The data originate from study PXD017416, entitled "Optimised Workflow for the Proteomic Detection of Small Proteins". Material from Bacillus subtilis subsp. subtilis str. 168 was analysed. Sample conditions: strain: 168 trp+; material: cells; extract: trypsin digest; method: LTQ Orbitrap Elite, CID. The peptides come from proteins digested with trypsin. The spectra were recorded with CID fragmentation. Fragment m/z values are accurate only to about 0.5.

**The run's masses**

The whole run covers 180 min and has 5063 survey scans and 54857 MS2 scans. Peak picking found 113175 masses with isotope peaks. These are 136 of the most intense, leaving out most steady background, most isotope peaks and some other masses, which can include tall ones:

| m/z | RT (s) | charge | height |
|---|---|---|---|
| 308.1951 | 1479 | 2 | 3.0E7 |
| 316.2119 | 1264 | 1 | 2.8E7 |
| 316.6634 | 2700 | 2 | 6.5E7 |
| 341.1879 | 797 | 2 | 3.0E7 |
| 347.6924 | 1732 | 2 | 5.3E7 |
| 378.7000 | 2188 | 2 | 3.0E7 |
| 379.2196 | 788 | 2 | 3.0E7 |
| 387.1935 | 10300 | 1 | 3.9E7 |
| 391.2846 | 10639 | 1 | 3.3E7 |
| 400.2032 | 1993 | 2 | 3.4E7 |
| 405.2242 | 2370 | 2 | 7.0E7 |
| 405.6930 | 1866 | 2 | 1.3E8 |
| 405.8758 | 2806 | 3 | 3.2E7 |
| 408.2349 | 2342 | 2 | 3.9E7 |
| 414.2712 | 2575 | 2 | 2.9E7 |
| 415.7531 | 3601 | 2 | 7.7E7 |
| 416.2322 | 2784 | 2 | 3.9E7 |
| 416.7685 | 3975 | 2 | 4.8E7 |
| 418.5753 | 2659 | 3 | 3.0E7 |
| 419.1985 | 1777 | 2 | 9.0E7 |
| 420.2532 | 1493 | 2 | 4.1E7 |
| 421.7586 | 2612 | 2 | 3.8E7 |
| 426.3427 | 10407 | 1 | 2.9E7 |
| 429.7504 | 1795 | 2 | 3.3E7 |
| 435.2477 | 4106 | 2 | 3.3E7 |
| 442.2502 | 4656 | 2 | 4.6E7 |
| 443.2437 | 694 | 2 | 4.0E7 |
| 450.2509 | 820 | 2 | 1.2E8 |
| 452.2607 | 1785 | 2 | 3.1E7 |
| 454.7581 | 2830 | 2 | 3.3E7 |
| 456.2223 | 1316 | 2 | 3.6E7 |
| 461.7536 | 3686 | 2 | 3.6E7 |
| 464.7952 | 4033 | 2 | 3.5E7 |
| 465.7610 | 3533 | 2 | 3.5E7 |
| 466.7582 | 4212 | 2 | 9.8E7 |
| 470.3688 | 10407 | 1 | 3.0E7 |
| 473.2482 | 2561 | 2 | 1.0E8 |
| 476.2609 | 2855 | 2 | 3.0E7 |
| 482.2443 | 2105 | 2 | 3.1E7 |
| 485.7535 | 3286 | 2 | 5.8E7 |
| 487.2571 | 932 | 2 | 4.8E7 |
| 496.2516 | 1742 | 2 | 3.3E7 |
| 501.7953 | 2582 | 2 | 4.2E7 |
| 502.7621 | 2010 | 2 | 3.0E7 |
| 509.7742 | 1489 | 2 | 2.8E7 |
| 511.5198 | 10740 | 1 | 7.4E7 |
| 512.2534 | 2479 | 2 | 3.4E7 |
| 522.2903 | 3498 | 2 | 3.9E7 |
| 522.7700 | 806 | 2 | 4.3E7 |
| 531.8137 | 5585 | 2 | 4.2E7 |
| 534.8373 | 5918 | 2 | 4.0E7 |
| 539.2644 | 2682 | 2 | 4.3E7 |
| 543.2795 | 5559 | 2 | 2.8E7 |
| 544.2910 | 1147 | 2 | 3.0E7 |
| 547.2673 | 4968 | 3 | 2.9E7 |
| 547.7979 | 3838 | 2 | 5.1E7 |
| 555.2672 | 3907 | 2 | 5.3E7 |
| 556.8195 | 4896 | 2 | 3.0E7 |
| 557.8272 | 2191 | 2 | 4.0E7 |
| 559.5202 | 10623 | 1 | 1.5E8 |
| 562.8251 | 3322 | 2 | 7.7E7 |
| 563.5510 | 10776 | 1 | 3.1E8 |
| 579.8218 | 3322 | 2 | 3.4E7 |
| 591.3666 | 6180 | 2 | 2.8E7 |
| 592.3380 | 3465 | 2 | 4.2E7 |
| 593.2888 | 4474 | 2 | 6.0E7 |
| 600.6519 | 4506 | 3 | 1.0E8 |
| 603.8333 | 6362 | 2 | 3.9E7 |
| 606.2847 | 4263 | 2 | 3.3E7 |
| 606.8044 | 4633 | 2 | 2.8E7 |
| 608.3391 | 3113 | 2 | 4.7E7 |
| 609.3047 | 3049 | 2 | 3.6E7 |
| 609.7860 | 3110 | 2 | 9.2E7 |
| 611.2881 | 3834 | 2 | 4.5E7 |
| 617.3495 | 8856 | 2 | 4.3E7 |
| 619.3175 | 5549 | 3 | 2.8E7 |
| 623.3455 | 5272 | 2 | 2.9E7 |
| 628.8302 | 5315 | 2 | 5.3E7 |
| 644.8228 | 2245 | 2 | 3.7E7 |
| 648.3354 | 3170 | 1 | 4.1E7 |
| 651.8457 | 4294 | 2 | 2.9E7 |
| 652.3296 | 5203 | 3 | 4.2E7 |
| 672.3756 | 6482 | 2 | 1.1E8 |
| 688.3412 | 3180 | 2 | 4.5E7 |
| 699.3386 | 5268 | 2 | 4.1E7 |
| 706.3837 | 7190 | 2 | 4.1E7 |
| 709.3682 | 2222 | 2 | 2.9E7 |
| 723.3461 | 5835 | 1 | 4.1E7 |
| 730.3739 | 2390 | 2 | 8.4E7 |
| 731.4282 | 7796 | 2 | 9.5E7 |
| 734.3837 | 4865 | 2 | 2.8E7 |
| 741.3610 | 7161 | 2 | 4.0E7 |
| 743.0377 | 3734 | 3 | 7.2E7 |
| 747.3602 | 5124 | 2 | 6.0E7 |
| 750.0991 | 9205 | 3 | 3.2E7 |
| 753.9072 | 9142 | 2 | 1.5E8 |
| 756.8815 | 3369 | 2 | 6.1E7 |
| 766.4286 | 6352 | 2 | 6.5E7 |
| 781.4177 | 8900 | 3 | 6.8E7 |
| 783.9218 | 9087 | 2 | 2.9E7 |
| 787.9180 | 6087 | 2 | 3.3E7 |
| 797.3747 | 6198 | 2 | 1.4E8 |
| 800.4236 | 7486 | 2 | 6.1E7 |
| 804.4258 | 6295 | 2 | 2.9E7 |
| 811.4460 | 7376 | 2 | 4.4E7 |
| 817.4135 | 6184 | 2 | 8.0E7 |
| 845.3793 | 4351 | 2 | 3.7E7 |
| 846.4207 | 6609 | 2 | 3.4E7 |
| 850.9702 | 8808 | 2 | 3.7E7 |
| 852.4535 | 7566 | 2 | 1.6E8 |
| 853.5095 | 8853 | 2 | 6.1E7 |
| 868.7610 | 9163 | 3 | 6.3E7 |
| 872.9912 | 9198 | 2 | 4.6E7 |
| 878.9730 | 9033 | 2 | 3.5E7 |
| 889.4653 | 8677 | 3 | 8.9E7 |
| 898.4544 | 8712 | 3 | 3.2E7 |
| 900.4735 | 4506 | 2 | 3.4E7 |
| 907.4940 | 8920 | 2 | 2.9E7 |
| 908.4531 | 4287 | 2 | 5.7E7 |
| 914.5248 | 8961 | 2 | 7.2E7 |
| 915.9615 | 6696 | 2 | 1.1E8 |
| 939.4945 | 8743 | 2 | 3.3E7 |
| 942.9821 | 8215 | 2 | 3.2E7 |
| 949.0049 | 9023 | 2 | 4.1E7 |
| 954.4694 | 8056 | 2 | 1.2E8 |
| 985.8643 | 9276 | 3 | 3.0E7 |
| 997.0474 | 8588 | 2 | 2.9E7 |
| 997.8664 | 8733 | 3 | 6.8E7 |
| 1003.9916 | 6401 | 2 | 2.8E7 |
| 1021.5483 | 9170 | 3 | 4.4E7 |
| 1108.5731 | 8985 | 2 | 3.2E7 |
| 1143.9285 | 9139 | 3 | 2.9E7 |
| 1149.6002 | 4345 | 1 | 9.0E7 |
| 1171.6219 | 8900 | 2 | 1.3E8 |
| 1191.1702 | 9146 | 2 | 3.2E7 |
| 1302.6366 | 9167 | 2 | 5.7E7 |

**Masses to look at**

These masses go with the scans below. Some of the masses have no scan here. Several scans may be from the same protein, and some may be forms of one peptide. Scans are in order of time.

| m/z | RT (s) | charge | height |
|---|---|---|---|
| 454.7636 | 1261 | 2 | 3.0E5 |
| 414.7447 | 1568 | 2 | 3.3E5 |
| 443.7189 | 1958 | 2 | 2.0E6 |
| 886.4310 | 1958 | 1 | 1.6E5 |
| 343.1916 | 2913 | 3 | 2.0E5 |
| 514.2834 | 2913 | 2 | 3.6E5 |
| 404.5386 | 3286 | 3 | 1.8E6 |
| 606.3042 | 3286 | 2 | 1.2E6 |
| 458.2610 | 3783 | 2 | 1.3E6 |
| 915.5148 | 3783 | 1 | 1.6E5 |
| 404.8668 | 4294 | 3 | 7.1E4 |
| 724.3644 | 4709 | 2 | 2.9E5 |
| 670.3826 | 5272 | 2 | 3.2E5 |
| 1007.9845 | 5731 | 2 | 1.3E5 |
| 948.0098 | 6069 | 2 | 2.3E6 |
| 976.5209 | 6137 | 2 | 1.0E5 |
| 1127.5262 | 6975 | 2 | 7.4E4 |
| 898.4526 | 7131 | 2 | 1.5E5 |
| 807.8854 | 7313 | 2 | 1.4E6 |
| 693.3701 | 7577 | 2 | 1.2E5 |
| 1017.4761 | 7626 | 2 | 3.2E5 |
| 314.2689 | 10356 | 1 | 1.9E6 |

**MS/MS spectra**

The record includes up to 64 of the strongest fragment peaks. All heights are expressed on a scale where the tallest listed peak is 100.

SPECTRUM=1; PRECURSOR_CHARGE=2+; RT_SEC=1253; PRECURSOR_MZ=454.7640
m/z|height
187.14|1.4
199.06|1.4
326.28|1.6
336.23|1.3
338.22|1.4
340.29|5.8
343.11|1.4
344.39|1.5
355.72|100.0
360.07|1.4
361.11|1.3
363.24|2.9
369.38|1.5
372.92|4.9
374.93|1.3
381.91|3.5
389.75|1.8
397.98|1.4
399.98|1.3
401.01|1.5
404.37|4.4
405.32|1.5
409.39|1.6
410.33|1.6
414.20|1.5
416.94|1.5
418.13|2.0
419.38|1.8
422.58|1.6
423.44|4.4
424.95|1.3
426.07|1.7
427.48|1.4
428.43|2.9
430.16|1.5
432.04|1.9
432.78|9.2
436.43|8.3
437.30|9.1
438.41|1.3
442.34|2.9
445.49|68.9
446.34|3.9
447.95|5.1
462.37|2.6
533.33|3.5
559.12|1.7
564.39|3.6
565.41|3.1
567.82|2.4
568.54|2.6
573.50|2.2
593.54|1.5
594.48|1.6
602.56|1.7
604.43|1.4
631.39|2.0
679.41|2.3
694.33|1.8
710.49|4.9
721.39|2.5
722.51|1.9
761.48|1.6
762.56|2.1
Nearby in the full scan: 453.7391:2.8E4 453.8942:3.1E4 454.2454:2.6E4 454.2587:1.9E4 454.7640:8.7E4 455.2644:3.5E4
Labelled peaks: 573.50 y5 | 710.49 y6 +H | 355.72 y6(2+) | 404.37 y7(2+) +P | 762.56 b7 | 445.49 p-H2O(2+)
Best hit: TPHAEILK
Reliability: 80%
Other candidates: nothing close

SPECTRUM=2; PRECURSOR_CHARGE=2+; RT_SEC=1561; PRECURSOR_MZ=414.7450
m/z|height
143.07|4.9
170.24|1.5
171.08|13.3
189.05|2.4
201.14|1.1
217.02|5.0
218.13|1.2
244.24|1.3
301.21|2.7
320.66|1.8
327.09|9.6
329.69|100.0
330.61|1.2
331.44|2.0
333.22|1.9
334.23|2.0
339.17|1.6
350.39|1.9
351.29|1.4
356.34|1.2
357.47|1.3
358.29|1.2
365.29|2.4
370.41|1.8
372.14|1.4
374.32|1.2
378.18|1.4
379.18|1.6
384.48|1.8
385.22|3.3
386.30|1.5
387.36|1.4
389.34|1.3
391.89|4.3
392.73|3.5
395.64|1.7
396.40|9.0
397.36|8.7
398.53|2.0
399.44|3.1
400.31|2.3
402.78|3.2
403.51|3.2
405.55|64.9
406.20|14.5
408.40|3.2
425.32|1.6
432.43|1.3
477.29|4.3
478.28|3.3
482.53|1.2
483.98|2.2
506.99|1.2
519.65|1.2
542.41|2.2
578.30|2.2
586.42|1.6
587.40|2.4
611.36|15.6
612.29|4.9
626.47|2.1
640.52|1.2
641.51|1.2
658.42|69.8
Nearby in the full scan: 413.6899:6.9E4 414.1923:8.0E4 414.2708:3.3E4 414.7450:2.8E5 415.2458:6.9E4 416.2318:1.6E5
Labelled peaks: 658.42 y6 | 329.69 y6(2+) | 365.29 y7(2+) +A | 171.08 b2 +VA | 611.36 b6 | 301.21 y3-H2O | 143.07 a2 | 405.55 p-H2O(2+) | 612.29 b6 isotope
Best hit: VAPELTAK
Reliability: 50%
Other candidates: nothing close

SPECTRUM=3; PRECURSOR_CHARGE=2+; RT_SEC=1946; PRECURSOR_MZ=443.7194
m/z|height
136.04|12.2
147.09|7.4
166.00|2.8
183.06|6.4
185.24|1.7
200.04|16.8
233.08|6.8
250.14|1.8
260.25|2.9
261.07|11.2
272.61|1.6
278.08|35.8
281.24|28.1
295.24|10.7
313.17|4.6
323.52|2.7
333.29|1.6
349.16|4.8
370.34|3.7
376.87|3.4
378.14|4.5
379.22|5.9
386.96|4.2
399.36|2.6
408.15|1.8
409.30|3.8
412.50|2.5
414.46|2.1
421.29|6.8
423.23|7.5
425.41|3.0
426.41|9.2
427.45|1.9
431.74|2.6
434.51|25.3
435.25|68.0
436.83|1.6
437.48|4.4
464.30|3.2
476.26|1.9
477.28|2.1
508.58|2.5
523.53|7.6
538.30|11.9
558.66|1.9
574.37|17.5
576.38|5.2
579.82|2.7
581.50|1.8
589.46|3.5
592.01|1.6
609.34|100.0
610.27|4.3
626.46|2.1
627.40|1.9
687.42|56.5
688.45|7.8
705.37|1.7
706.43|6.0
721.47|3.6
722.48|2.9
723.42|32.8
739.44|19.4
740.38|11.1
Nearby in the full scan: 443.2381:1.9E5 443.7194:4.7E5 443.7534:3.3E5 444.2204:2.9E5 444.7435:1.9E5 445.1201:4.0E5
Labelled peaks: 147.09 y1 +K | 260.25 y2 +I | 423.23 y3 +Y | 538.30 y4 +D | 609.34 y5 +A | 723.42 y6 +N | 278.08 b2 +YN | 349.16 b3 +A | 464.30 b4 +D | 740.38 b6 +YI | 706.43 y6-NH3 | 261.07 b2-NH3 | 250.14 a2 | 434.51 p-H2O(2+)
Best hit: YNADYIK
Reliability: 99%
Other candidates: nothing close

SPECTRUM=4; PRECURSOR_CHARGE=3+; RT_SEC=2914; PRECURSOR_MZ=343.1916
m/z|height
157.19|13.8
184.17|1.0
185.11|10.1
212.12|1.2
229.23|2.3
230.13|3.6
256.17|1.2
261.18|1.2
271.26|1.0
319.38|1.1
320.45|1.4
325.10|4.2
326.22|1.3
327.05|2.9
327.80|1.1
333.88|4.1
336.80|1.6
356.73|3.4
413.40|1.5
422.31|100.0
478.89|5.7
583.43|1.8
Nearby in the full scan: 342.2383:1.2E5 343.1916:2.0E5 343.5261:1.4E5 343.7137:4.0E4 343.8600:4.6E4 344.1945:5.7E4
Labelled peaks: 356.73 y6(2+) | 422.31 y7(2+) +M | 478.89 y8(2+) +L | 185.11 b2 +AL | 157.19 a2
Best hit: ALMEVLHSK
Reliability: 99%
Other candidates: nothing close

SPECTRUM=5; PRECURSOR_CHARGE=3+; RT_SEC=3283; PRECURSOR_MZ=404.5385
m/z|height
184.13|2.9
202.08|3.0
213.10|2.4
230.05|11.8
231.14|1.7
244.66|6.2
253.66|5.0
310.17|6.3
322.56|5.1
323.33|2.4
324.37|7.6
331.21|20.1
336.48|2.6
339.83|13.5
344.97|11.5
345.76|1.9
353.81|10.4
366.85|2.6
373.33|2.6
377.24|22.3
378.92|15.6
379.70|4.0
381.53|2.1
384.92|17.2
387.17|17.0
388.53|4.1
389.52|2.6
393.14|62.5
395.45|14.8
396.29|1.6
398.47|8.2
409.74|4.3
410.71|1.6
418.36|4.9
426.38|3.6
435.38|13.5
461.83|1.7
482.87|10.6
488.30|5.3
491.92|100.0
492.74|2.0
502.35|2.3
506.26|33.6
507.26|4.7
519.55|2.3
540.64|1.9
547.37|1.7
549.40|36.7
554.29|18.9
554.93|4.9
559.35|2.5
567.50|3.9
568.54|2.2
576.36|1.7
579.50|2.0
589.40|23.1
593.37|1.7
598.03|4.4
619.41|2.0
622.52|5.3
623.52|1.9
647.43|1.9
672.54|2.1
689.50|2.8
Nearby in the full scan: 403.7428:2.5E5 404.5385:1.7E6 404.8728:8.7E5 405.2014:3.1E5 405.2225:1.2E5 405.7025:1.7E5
Labelled peaks: 377.24 y3 +SDR | 506.26 y4 +E | 310.17 y5(2+) +L | 435.38 y7(2+) +HL | 491.92 y8(2+) +L | 549.40 y9(2+) +D | 230.05 b2 +ND | 353.81 b6(2+) | 418.36 b7(2+) +E | 482.87 y8-H2O(2+) | 213.10 b2-NH3 | 344.97 b6-H2O(2+) | 202.08 a2 | 507.26 y4 isotope
Best hit: NDLHLLESDR
Reliability: 99%
Other candidates: nothing close

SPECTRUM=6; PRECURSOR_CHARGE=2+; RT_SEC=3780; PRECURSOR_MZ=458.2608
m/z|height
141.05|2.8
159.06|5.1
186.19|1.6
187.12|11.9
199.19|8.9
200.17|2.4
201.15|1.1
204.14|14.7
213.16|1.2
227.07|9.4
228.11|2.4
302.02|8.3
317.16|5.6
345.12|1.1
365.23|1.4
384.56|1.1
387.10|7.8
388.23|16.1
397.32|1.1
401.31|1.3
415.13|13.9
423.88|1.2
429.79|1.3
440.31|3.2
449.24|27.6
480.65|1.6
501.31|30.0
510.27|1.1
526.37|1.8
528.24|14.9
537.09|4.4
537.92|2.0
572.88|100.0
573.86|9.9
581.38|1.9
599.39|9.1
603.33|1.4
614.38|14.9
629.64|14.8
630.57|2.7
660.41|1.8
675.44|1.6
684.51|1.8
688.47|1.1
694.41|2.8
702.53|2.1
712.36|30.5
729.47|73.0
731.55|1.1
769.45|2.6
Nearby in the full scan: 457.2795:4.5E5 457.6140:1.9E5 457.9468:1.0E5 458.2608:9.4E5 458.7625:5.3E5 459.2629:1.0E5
Labelled peaks: 204.14 y2 +GK | 317.16 y3 +I | 388.23 y4 +A | 501.31 y5 +I | 614.38 y6 +I | 729.47 y7 +D | 302.02 b3 +GED | 415.13 b4 +I | 528.24 b5 +I | 599.39 b6 +A | 712.36 b7 +I | 769.45 b8 +G | 694.41 b7-H2O | 159.06 a2 | 387.10 a4 | 187.12 b2 or y2-NH3 | 449.24 p-H2O(2+)
Best hit: GEDIIAIGK
Reliability: 99%
Other candidates: nothing close

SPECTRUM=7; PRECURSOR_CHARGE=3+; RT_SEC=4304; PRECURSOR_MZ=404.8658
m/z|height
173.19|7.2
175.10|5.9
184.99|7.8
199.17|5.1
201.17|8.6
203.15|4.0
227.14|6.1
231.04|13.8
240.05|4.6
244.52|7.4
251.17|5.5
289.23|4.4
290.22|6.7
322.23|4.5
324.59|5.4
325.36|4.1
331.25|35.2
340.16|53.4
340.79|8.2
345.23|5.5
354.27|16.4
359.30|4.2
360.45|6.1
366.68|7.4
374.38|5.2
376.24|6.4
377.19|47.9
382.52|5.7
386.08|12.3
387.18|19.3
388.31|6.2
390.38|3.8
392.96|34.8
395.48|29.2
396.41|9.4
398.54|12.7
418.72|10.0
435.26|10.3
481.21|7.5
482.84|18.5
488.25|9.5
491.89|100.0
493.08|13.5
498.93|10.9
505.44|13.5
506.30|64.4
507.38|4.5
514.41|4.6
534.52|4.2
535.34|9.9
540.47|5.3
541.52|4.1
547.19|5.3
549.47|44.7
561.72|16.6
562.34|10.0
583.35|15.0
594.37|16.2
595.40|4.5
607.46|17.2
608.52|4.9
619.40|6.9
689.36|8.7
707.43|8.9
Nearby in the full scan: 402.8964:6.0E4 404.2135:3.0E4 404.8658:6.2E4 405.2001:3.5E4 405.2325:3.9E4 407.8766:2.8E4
Against scan 5, this peptide measures about 0.98 Da heavier. The peaks in common include scan 5's b6(2+), b7(2+), y3, y4, y7(2+), y8(2+) and y9(2+).
Labelled peaks: 175.10 y1 +R | 290.22 y2 +D | 377.19 y3 +S | 506.30 y4 +E | 619.40 y5 +L | 435.26 y7(2+) +HL | 491.89 y8(2+) +L | 549.47 y9(2+) +D | 231.04 b2 +N[Deamidated]D | 481.21 b4 +LH | 594.37 b5 +L | 707.43 b6 +L | 354.27 b6(2+) | 418.72 b7(2+) +E | 488.25 y4-H2O | 689.36 b6-H2O | 203.15 a2 | 507.38 y4 isotope | 595.40 b5 isotope
Best hit: N[Deamidated]DLHLLESDR
Reliability: 99%
Other candidates: nothing close

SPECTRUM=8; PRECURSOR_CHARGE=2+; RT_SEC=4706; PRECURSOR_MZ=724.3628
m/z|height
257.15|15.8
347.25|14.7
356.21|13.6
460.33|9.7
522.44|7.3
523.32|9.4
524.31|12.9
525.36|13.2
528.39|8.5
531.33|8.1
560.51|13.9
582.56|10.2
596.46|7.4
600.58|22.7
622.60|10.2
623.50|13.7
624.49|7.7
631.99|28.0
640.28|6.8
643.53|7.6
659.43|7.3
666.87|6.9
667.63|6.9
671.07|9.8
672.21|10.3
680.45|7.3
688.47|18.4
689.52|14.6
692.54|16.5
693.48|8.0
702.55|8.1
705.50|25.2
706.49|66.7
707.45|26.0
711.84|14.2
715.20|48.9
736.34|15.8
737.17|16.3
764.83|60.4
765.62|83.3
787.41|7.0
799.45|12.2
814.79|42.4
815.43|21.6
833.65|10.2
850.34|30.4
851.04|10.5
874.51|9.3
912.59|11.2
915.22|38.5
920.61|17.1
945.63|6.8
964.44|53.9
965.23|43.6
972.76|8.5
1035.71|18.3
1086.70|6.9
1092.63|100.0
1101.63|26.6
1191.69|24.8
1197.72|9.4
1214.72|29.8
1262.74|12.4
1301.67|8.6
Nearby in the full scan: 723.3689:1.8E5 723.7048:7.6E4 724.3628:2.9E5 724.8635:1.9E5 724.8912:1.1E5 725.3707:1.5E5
Labelled peaks: 347.25 y3 +LSK | 560.51 y5 +NV | 833.65 y7 +LC[Carbamidomethyl] | 920.61 y8 +S | 1035.71 y9 +D | 1092.63 y10 +G | 1191.69 y11 +V | 596.46 y11(2+) | 1262.74 y12 +A | 631.99 y12(2+) | 667.63 y13(2+) +A | 257.15 b3 +[Carbamidomethyl]-GAA | 356.21 b4 +V | 528.39 b6 +GD | 1101.63 b11 | 1214.72 b12 +L | 1301.67 b13 +S | 702.55 y6-H2O | 1197.72 b12-NH3 | 715.20 p-H2O(2+)
Best hit: [Carbamidomethyl]-GAAVGDSLC[Carbamidomethyl]NVLSK
Reliability: 85%
Other candidates: nothing close

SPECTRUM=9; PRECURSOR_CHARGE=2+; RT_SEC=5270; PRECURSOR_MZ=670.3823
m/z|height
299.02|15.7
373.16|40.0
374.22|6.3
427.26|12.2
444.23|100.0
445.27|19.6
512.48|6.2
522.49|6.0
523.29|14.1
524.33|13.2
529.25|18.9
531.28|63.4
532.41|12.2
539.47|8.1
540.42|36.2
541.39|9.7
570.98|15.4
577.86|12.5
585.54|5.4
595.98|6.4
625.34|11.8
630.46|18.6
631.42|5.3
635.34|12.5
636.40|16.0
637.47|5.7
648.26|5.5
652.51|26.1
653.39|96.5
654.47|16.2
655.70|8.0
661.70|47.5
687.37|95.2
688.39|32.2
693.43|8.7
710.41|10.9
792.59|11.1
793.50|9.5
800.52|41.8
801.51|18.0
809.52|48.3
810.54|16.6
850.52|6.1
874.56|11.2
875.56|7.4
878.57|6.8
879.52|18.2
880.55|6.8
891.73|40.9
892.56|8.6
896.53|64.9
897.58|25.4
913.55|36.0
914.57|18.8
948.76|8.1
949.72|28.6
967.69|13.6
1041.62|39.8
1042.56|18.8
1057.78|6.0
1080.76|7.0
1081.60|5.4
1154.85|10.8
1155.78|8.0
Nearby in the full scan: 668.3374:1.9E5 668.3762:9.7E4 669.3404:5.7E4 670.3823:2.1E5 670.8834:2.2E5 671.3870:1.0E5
Labelled peaks: 373.16 y3 +PEK | 444.23 y4 +A | 531.28 y5 +S | 630.46 y6 +V | 687.37 y7 +G | 800.52 y8 +I | 913.55 y9 +L | 1041.62 y10 +Q | 577.86 y11(2+) +L | 427.26 b4 | 540.42 b5 +L | 653.39 b6 +I | 710.41 b7 +G | 809.52 b8 +V | 896.53 b9 +S | 967.69 b10 +A | 523.29 b5-NH3 | 635.34 b6-H2O | 636.40 b6-NH3 | 693.43 b7-NH3 | 878.57 b9-H2O | 879.52 b9-NH3 | 661.70 p-H2O(2+) | 374.22 y3 isotope | 445.27 y4 isotope | 532.41 y5 isotope | 541.39 b5 isotope | 631.42 y6 isotope | 637.47 b6-NH3 isotope | 654.47 b6 isotope | 688.39 y7 isotope | 801.51 y8 isotope | 810.54 b8 isotope | 880.55 b9-NH3 isotope | 897.58 b9 isotope | 914.57 y9 isotope | 1042.56 y10 isotope
Best hit: NALQLIGVSAPEK
Reliability: 99%
Other candidates: nothing close

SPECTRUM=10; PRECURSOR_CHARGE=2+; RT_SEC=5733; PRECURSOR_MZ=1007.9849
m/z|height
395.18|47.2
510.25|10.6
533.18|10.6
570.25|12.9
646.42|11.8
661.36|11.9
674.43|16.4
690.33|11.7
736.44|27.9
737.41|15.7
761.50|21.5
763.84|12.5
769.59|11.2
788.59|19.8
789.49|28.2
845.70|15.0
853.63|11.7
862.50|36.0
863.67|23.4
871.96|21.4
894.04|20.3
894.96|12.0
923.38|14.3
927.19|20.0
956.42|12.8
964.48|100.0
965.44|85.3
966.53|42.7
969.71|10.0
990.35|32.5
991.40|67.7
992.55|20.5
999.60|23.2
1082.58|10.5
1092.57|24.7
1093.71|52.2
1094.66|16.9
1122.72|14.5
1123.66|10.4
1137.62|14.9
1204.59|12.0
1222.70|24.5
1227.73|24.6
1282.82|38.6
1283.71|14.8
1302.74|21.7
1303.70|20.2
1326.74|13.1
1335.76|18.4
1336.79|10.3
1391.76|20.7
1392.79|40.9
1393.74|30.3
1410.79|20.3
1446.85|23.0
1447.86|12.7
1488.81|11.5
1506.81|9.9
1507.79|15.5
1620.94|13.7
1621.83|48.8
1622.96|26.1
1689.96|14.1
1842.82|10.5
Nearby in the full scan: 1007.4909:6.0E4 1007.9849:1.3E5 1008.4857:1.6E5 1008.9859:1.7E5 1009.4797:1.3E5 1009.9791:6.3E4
Labelled peaks: 395.18 y3 +GYR | 510.25 y4 +D | 736.44 y6 +PE | 964.48 y8 +PM | 1092.57 y9 +K | 1391.76 y12 +GLE | 788.59 y14(2+) +AL | 923.38 b8 | 1620.94 b14 | 1204.59 y10-NH3 | 1488.81 b13-NH3 | 737.41 y6 isotope
Best hit: YFEALGLEKPMPEDGYR
Reliability: 90%
Other candidates: nothing close

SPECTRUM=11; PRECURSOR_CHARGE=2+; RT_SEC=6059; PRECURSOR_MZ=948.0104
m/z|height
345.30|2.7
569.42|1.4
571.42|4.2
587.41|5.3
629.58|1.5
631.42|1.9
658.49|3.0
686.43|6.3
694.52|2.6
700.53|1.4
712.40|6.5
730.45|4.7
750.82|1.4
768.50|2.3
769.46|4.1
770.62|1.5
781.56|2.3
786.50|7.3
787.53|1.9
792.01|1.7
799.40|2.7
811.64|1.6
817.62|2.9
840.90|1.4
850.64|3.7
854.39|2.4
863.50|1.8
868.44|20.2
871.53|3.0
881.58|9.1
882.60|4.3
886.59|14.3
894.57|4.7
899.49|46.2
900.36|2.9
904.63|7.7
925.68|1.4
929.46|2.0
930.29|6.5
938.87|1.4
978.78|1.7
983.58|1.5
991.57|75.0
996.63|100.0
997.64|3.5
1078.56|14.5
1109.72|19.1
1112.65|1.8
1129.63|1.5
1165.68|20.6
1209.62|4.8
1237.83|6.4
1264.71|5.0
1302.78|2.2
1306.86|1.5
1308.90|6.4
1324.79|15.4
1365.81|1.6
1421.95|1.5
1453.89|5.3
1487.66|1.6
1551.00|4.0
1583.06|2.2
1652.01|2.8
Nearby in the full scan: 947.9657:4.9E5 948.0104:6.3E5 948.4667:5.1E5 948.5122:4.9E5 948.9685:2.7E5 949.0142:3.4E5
Labelled peaks: 345.30 y3 +TPK | 587.41 y5 +LE | 686.43 y6 +V | 996.63 y9 +PNV | 1109.72 y10 +I | 1237.83 y11 +Q | 1324.79 y12 +S | 1453.89 y13 +E | 571.42 b6 | 658.49 b7 +S | 786.50 b8 +Q | 1209.62 b12 | 1308.90 b13 +V | 1551.00 b15 +LE | 1652.01 b16 +T | 769.46 b8-NH3 | 871.53 a9 | 881.58 y8-H2O or b9-H2O | 899.49 b9 or y8 | 770.62 b8-NH3 isotope | 787.53 b8 isotope | 997.64 y9 isotope
Best hit: AGLAEESQIPNVVLETPK
Reliability: 99%
Other candidates: nothing close

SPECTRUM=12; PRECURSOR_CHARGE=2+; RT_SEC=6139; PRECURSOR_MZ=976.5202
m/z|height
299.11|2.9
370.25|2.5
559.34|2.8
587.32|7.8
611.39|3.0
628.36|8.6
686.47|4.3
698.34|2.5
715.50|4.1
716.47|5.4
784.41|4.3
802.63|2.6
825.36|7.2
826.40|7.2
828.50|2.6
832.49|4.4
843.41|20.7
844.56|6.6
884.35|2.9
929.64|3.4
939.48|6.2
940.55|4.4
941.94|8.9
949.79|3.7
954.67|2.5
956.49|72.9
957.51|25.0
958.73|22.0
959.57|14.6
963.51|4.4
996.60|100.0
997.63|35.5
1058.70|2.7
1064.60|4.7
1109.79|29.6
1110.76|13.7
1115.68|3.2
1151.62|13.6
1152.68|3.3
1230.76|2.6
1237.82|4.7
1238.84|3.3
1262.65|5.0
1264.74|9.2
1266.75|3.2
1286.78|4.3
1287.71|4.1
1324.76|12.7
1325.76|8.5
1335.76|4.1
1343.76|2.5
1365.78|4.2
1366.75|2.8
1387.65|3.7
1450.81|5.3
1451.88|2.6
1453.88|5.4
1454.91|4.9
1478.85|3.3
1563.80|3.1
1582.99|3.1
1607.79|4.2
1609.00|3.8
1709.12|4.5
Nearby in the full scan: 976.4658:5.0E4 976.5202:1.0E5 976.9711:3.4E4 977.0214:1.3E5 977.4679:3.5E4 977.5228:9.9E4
Compared with scan 11, this peptide measures about 57.02 Da heavier. Shared peaks include scan 11's y5, y6, y9, y10, y11, y12 and y13. Shifted by that mass: scan 11's b6 to 628.36, b8 to 843.41, b12 to 1266.75, b13 to 1365.78, b15 to 1607.79.
Labelled peaks: 587.32 y5 | 686.47 y6 +V | 996.60 y9 +PNV | 1109.79 y10 +I | 1237.82 y11 +Q | 1324.76 y12 +S | 1453.88 y13 +E | 1582.99 y14 +E | 299.11 b3 +[Carbamidomethyl]-AGL | 370.25 b4 +A | 628.36 b6 +EE | 843.41 b8 +SQ | 956.49 b9 +I | 1266.75 b12 +PNV | 1365.78 b13 +V | 1478.85 b14 +L | 1607.79 b15 +E | 698.34 b7-NH3 | 825.36 b8-H2O | 826.40 b8-NH3 | 939.48 b9-NH3 | 1450.81 a14 | 844.56 b8 isotope | 940.55 b9-NH3 isotope | 957.51 b9 isotope | 997.63 y9 isotope | 1110.76 y10 isotope | 1238.84 y11 isotope | 1325.76 y12 isotope | 1366.75 b13 isotope | 1454.91 y13 isotope
Best hit: [Carbamidomethyl]-AGLAEESQIPNVVLETPK
Reliability: 70%
Other candidates: nothing close

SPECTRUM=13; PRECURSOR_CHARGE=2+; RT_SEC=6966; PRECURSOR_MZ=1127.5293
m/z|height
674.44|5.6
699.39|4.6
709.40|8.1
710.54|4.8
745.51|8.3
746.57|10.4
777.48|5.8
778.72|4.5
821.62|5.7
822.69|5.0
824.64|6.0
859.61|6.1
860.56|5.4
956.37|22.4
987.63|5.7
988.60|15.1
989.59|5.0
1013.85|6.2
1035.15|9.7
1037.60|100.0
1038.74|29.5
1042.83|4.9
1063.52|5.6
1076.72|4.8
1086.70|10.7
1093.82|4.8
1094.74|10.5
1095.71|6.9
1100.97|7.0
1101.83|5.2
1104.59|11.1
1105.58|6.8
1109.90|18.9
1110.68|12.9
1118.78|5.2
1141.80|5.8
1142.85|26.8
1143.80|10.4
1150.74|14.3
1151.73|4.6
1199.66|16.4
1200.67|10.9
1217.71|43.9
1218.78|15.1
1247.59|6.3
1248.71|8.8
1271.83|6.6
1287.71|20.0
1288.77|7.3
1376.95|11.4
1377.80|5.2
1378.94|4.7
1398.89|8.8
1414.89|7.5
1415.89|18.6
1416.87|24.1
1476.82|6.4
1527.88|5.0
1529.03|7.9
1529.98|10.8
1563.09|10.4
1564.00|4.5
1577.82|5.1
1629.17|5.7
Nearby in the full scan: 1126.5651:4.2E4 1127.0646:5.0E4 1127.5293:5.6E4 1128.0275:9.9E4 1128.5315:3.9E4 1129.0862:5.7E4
Labelled peaks: 777.48 y6 | 1037.60 y8 +PY | 1150.74 y9 +I | 1287.71 y10 +H | 1415.89 y11 +Q | 956.37 y15(2+) | 1104.59 b9 | 1217.71 b10 +I | 1398.89 y11-NH3 | 674.44 b6-H2O | 821.62 b7-H2O | 1199.66 b10-H2O | 1118.78 p-H2O(2+) | 1038.74 y8 isotope | 1105.58 b9 isotope | 1151.73 y9 isotope | 1218.78 b10 isotope | 1288.77 y10 isotope
Best hit: EVDANYFQHIPYLEQEMK
Reliability: 99%
Other candidates: nothing close

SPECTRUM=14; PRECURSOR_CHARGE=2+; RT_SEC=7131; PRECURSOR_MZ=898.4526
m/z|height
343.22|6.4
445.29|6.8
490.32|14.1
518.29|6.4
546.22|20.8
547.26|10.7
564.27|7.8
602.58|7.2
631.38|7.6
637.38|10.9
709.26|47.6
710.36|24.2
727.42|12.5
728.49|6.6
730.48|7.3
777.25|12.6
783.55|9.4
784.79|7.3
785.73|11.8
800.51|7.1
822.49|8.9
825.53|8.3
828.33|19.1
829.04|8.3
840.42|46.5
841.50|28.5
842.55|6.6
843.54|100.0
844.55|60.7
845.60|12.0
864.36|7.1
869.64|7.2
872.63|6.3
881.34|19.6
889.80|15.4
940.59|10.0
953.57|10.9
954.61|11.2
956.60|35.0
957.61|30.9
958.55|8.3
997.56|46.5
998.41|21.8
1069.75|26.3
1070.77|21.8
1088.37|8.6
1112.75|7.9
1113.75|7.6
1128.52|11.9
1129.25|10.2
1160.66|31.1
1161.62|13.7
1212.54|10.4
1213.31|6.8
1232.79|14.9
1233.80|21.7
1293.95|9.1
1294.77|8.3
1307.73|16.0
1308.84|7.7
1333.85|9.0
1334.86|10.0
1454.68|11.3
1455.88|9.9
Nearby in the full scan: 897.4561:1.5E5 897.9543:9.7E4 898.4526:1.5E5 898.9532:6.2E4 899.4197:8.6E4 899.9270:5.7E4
Labelled peaks: 518.29 y4 | 631.38 y5 +I | 843.54 y7 +PD | 956.60 y8 +L | 1069.75 y9 +L | 1232.79 y10 +Y | 1333.85 y11 +T | 564.27 b5 | 727.42 b6 +Y | 840.42 b7 +L | 953.57 b8 +L | 445.29 b4-H2O | 709.26 b6-H2O | 822.49 b7-H2O | 825.53 y7-H2O or b14(2+) | 889.80 p-H2O(2+) | 710.36 b6-H2O isotope | 841.50 b7 isotope | 844.55 y7 isotope | 1070.77 y9 isotope
Best hit: [Delta:H(2)C(2)]-DGTYTYLLPDIAYHK
Reliability: 80%
Other candidates: nothing close

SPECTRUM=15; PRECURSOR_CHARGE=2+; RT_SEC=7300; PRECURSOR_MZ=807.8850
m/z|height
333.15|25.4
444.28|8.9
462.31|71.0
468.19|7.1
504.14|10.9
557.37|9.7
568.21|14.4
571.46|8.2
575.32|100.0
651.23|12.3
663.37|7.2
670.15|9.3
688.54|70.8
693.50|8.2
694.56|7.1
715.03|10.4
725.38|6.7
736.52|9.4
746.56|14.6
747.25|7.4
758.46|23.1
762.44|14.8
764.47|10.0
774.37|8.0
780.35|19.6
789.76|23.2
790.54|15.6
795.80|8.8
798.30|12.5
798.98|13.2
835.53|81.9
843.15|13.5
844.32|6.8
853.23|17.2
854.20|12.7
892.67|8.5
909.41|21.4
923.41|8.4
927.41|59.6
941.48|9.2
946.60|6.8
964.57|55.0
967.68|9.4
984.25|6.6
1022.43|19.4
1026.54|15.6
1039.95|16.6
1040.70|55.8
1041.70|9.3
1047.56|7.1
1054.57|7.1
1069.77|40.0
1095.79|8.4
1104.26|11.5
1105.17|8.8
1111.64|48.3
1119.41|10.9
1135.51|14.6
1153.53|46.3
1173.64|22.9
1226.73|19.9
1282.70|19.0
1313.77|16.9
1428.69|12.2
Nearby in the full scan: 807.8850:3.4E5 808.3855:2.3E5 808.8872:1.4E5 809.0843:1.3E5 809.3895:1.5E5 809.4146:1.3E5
Labelled peaks: 333.15 y3 +TGR | 462.31 y4 +E | 575.32 y5 +L | 688.54 y6 +I | 835.53 y7 +F | 964.57 y8 +E | 1111.64 y9 +F | 1226.73 y10 +D | 1313.77 y11 +S | 1428.69 y12 +D | 715.03 y12(2+) | 758.46 y13(2+) +S | 504.14 b5 | 651.23 b6 +F | 780.35 b7 +E | 927.41 b8 +F | 1040.70 b9 +I | 1153.53 b10 +L | 1282.70 b11 +E | 444.28 y4-H2O | 557.37 y5-H2O | 946.60 y8-H2O | 762.44 b7-H2O | 909.41 b8-H2O | 1022.43 b9-H2O | 1135.51 b10-H2O | 798.98 p-H2O(2+) | 1041.70 b9 isotope
Best hit: VSDSDFEFILETGR
Reliability: 99%
Other candidates: nothing close

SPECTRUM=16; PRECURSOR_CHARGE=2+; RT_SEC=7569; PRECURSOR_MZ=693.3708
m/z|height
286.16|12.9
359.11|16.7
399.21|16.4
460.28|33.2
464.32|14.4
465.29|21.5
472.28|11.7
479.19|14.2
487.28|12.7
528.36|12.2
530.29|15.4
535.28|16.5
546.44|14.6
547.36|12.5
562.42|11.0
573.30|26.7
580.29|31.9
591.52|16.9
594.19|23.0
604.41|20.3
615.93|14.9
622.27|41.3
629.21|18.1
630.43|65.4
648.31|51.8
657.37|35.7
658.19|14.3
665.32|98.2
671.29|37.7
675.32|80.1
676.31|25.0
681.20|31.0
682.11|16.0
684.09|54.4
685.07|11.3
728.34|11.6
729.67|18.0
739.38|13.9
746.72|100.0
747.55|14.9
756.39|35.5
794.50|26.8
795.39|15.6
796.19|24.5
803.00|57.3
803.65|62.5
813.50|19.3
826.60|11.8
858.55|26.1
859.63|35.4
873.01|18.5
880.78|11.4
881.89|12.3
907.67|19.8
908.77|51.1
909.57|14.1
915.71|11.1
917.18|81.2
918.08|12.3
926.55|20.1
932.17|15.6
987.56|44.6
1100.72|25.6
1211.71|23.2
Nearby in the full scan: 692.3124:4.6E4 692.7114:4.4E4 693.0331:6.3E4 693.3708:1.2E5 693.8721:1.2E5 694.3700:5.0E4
Labelled peaks: 460.28 y4 | 573.30 y5 +L | 630.43 y6 +G | 858.55 y8 +EV | 987.56 y9 +E | 1100.72 y10 +I | 286.16 b2 +[Carbamidomethyl]-DL | 399.21 b3 +I | 528.36 b4 +E | 657.37 b5 +E | 756.39 b6 +V | 813.50 b7 +G | 926.55 b8 +L | 1211.71 b11 +DAV | 684.09 p-H2O(2+) | 658.19 b5 isotope
Best hit: [Carbamidomethyl]-DLIEEVGLDAVR
Reliability: 65%
Other candidates: D[Carbamidomethyl]LIEEVGLDAVR (confidence 5%)
Positional isomers that this scan does not fully resolve.

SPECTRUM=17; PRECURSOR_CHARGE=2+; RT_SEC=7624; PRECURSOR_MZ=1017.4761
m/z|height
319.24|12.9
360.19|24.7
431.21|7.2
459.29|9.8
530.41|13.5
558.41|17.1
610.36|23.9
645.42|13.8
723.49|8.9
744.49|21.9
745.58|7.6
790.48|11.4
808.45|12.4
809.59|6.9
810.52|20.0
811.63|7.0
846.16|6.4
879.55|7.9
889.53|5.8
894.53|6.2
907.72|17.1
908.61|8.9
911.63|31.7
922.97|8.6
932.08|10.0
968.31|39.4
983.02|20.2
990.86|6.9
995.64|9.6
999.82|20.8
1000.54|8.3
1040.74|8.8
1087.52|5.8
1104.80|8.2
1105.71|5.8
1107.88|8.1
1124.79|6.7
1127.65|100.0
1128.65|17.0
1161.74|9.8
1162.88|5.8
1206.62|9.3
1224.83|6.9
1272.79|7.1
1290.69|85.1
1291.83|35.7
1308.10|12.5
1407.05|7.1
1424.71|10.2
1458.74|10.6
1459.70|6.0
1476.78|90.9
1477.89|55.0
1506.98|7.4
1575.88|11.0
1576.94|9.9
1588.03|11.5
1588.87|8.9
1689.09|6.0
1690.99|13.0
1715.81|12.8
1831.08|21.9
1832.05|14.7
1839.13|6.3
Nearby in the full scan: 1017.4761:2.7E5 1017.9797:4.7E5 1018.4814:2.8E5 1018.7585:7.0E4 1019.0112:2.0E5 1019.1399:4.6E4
Labelled peaks: 319.24 y3 +N[Deamidated]GK | 610.36 y5 +YQ | 723.49 y6 +L | 810.52 y7 +S | 911.63 y8 +T | 1040.74 y9 +E | 1127.65 y10 +S | 1290.69 y11 +Y | 1476.78 y12 +W | 1575.88 y13 +V | 1690.99 y14 +D | 846.16 y14(2+) | 968.31 y16(2+) +PF | 459.29 b4 | 558.41 b5 +V | 744.49 b6 +W | 907.72 b7 +Y | 1224.83 b10 +SET | 1424.71 b12 +SL | 1715.81 b14 +YQ | 1831.08 b15 +N[Deamidated] | 894.53 y8-NH3 | 1272.79 y11-H2O | 1458.74 y12-H2O | 889.53 b7-H2O | 1206.62 b10-H2O | 431.21 a4 | 530.41 a5 | 879.55 a7 | 745.58 b6 isotope | 811.63 y7 isotope | 908.61 b7 isotope | 1128.65 y10 isotope | 1291.83 y11 isotope | 1477.89 y12 isotope | 1576.94 y13 isotope | 1832.05 b15 isotope
Best hit: VPFDVWYSETSLYQN[Deamidated]GK
Reliability: 98%
Other candidates: nothing close

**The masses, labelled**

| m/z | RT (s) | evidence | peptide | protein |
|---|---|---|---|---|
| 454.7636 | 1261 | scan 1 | TPHAEILK (uncertain) | metQ, if the peptide is right |
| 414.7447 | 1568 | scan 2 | VAPELTAK (only a guess) | metQ, if the peptide is right |
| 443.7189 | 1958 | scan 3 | YNADYIK | yfkO |
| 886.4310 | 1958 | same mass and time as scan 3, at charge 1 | YNADYIK | yfkO |
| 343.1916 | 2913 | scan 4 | ALMEVLHSK | metQ |
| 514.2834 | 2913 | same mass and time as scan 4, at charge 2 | ALMEVLHSK | metQ |
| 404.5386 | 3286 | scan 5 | NDLHLLESDR | yfkO |
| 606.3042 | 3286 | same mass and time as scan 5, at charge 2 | NDLHLLESDR | yfkO |
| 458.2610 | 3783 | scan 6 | GEDIIAIGK | argS |
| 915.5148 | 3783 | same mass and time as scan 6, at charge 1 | GEDIIAIGK | argS |
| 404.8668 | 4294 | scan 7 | N[Deamidated]DLHLLESDR | yfkO |
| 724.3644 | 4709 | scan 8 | [Carbamidomethyl]-GAAVGDSLC[Carbamidomethyl]NVLSK | argS |
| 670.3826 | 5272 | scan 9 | NALQLIGVSAPEK | argS |
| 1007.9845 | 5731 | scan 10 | YFEALGLEKPMPEDGYR | argS |
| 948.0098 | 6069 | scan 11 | AGLAEESQIPNVVLETPK | argS |
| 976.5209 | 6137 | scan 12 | [Carbamidomethyl]-AGLAEESQIPNVVLETPK (uncertain) | argS, if the peptide is right |
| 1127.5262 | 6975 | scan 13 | EVDANYFQHIPYLEQEMK | metQ |
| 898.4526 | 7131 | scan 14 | [Delta:H(2)C(2)]-DGTYTYLLPDIAYHK (uncertain) | argS, if the peptide is right |
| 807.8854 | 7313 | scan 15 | VSDSDFEFILETGR | yfkO |
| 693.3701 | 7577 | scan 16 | [Carbamidomethyl]-DLIEEVGLDAVR (uncertain) | argS, if the peptide is right |
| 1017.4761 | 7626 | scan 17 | VPFDVWYSETSLYQN[Deamidated]GK | argS |
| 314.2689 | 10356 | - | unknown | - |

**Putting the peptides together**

- Scans 3, 5, 7 and 15: 3 peptides of Putative NAD(P)H nitroreductase YfkO (yfkO, O34475). These scans cover residues 27-40, 95-101 and 128-137 of its 221 residues.
- Scans 4 and 13: 2 peptides of Methionine-binding lipoprotein MetQ (metQ, O32167). These scans cover residues 79-96 and 247-255 of its 274 residues. Scans 1 and 2 may belong here too.
- Scans 6, 8, 9, 10, 11 and 17: 6 peptides of Arginine--tRNA ligase (argS, P46906). These scans cover residues 22-39, 145-158, 187-212, 255-271 and 543-555 of its 556 residues. Scans 12, 14 and 16 may belong here too.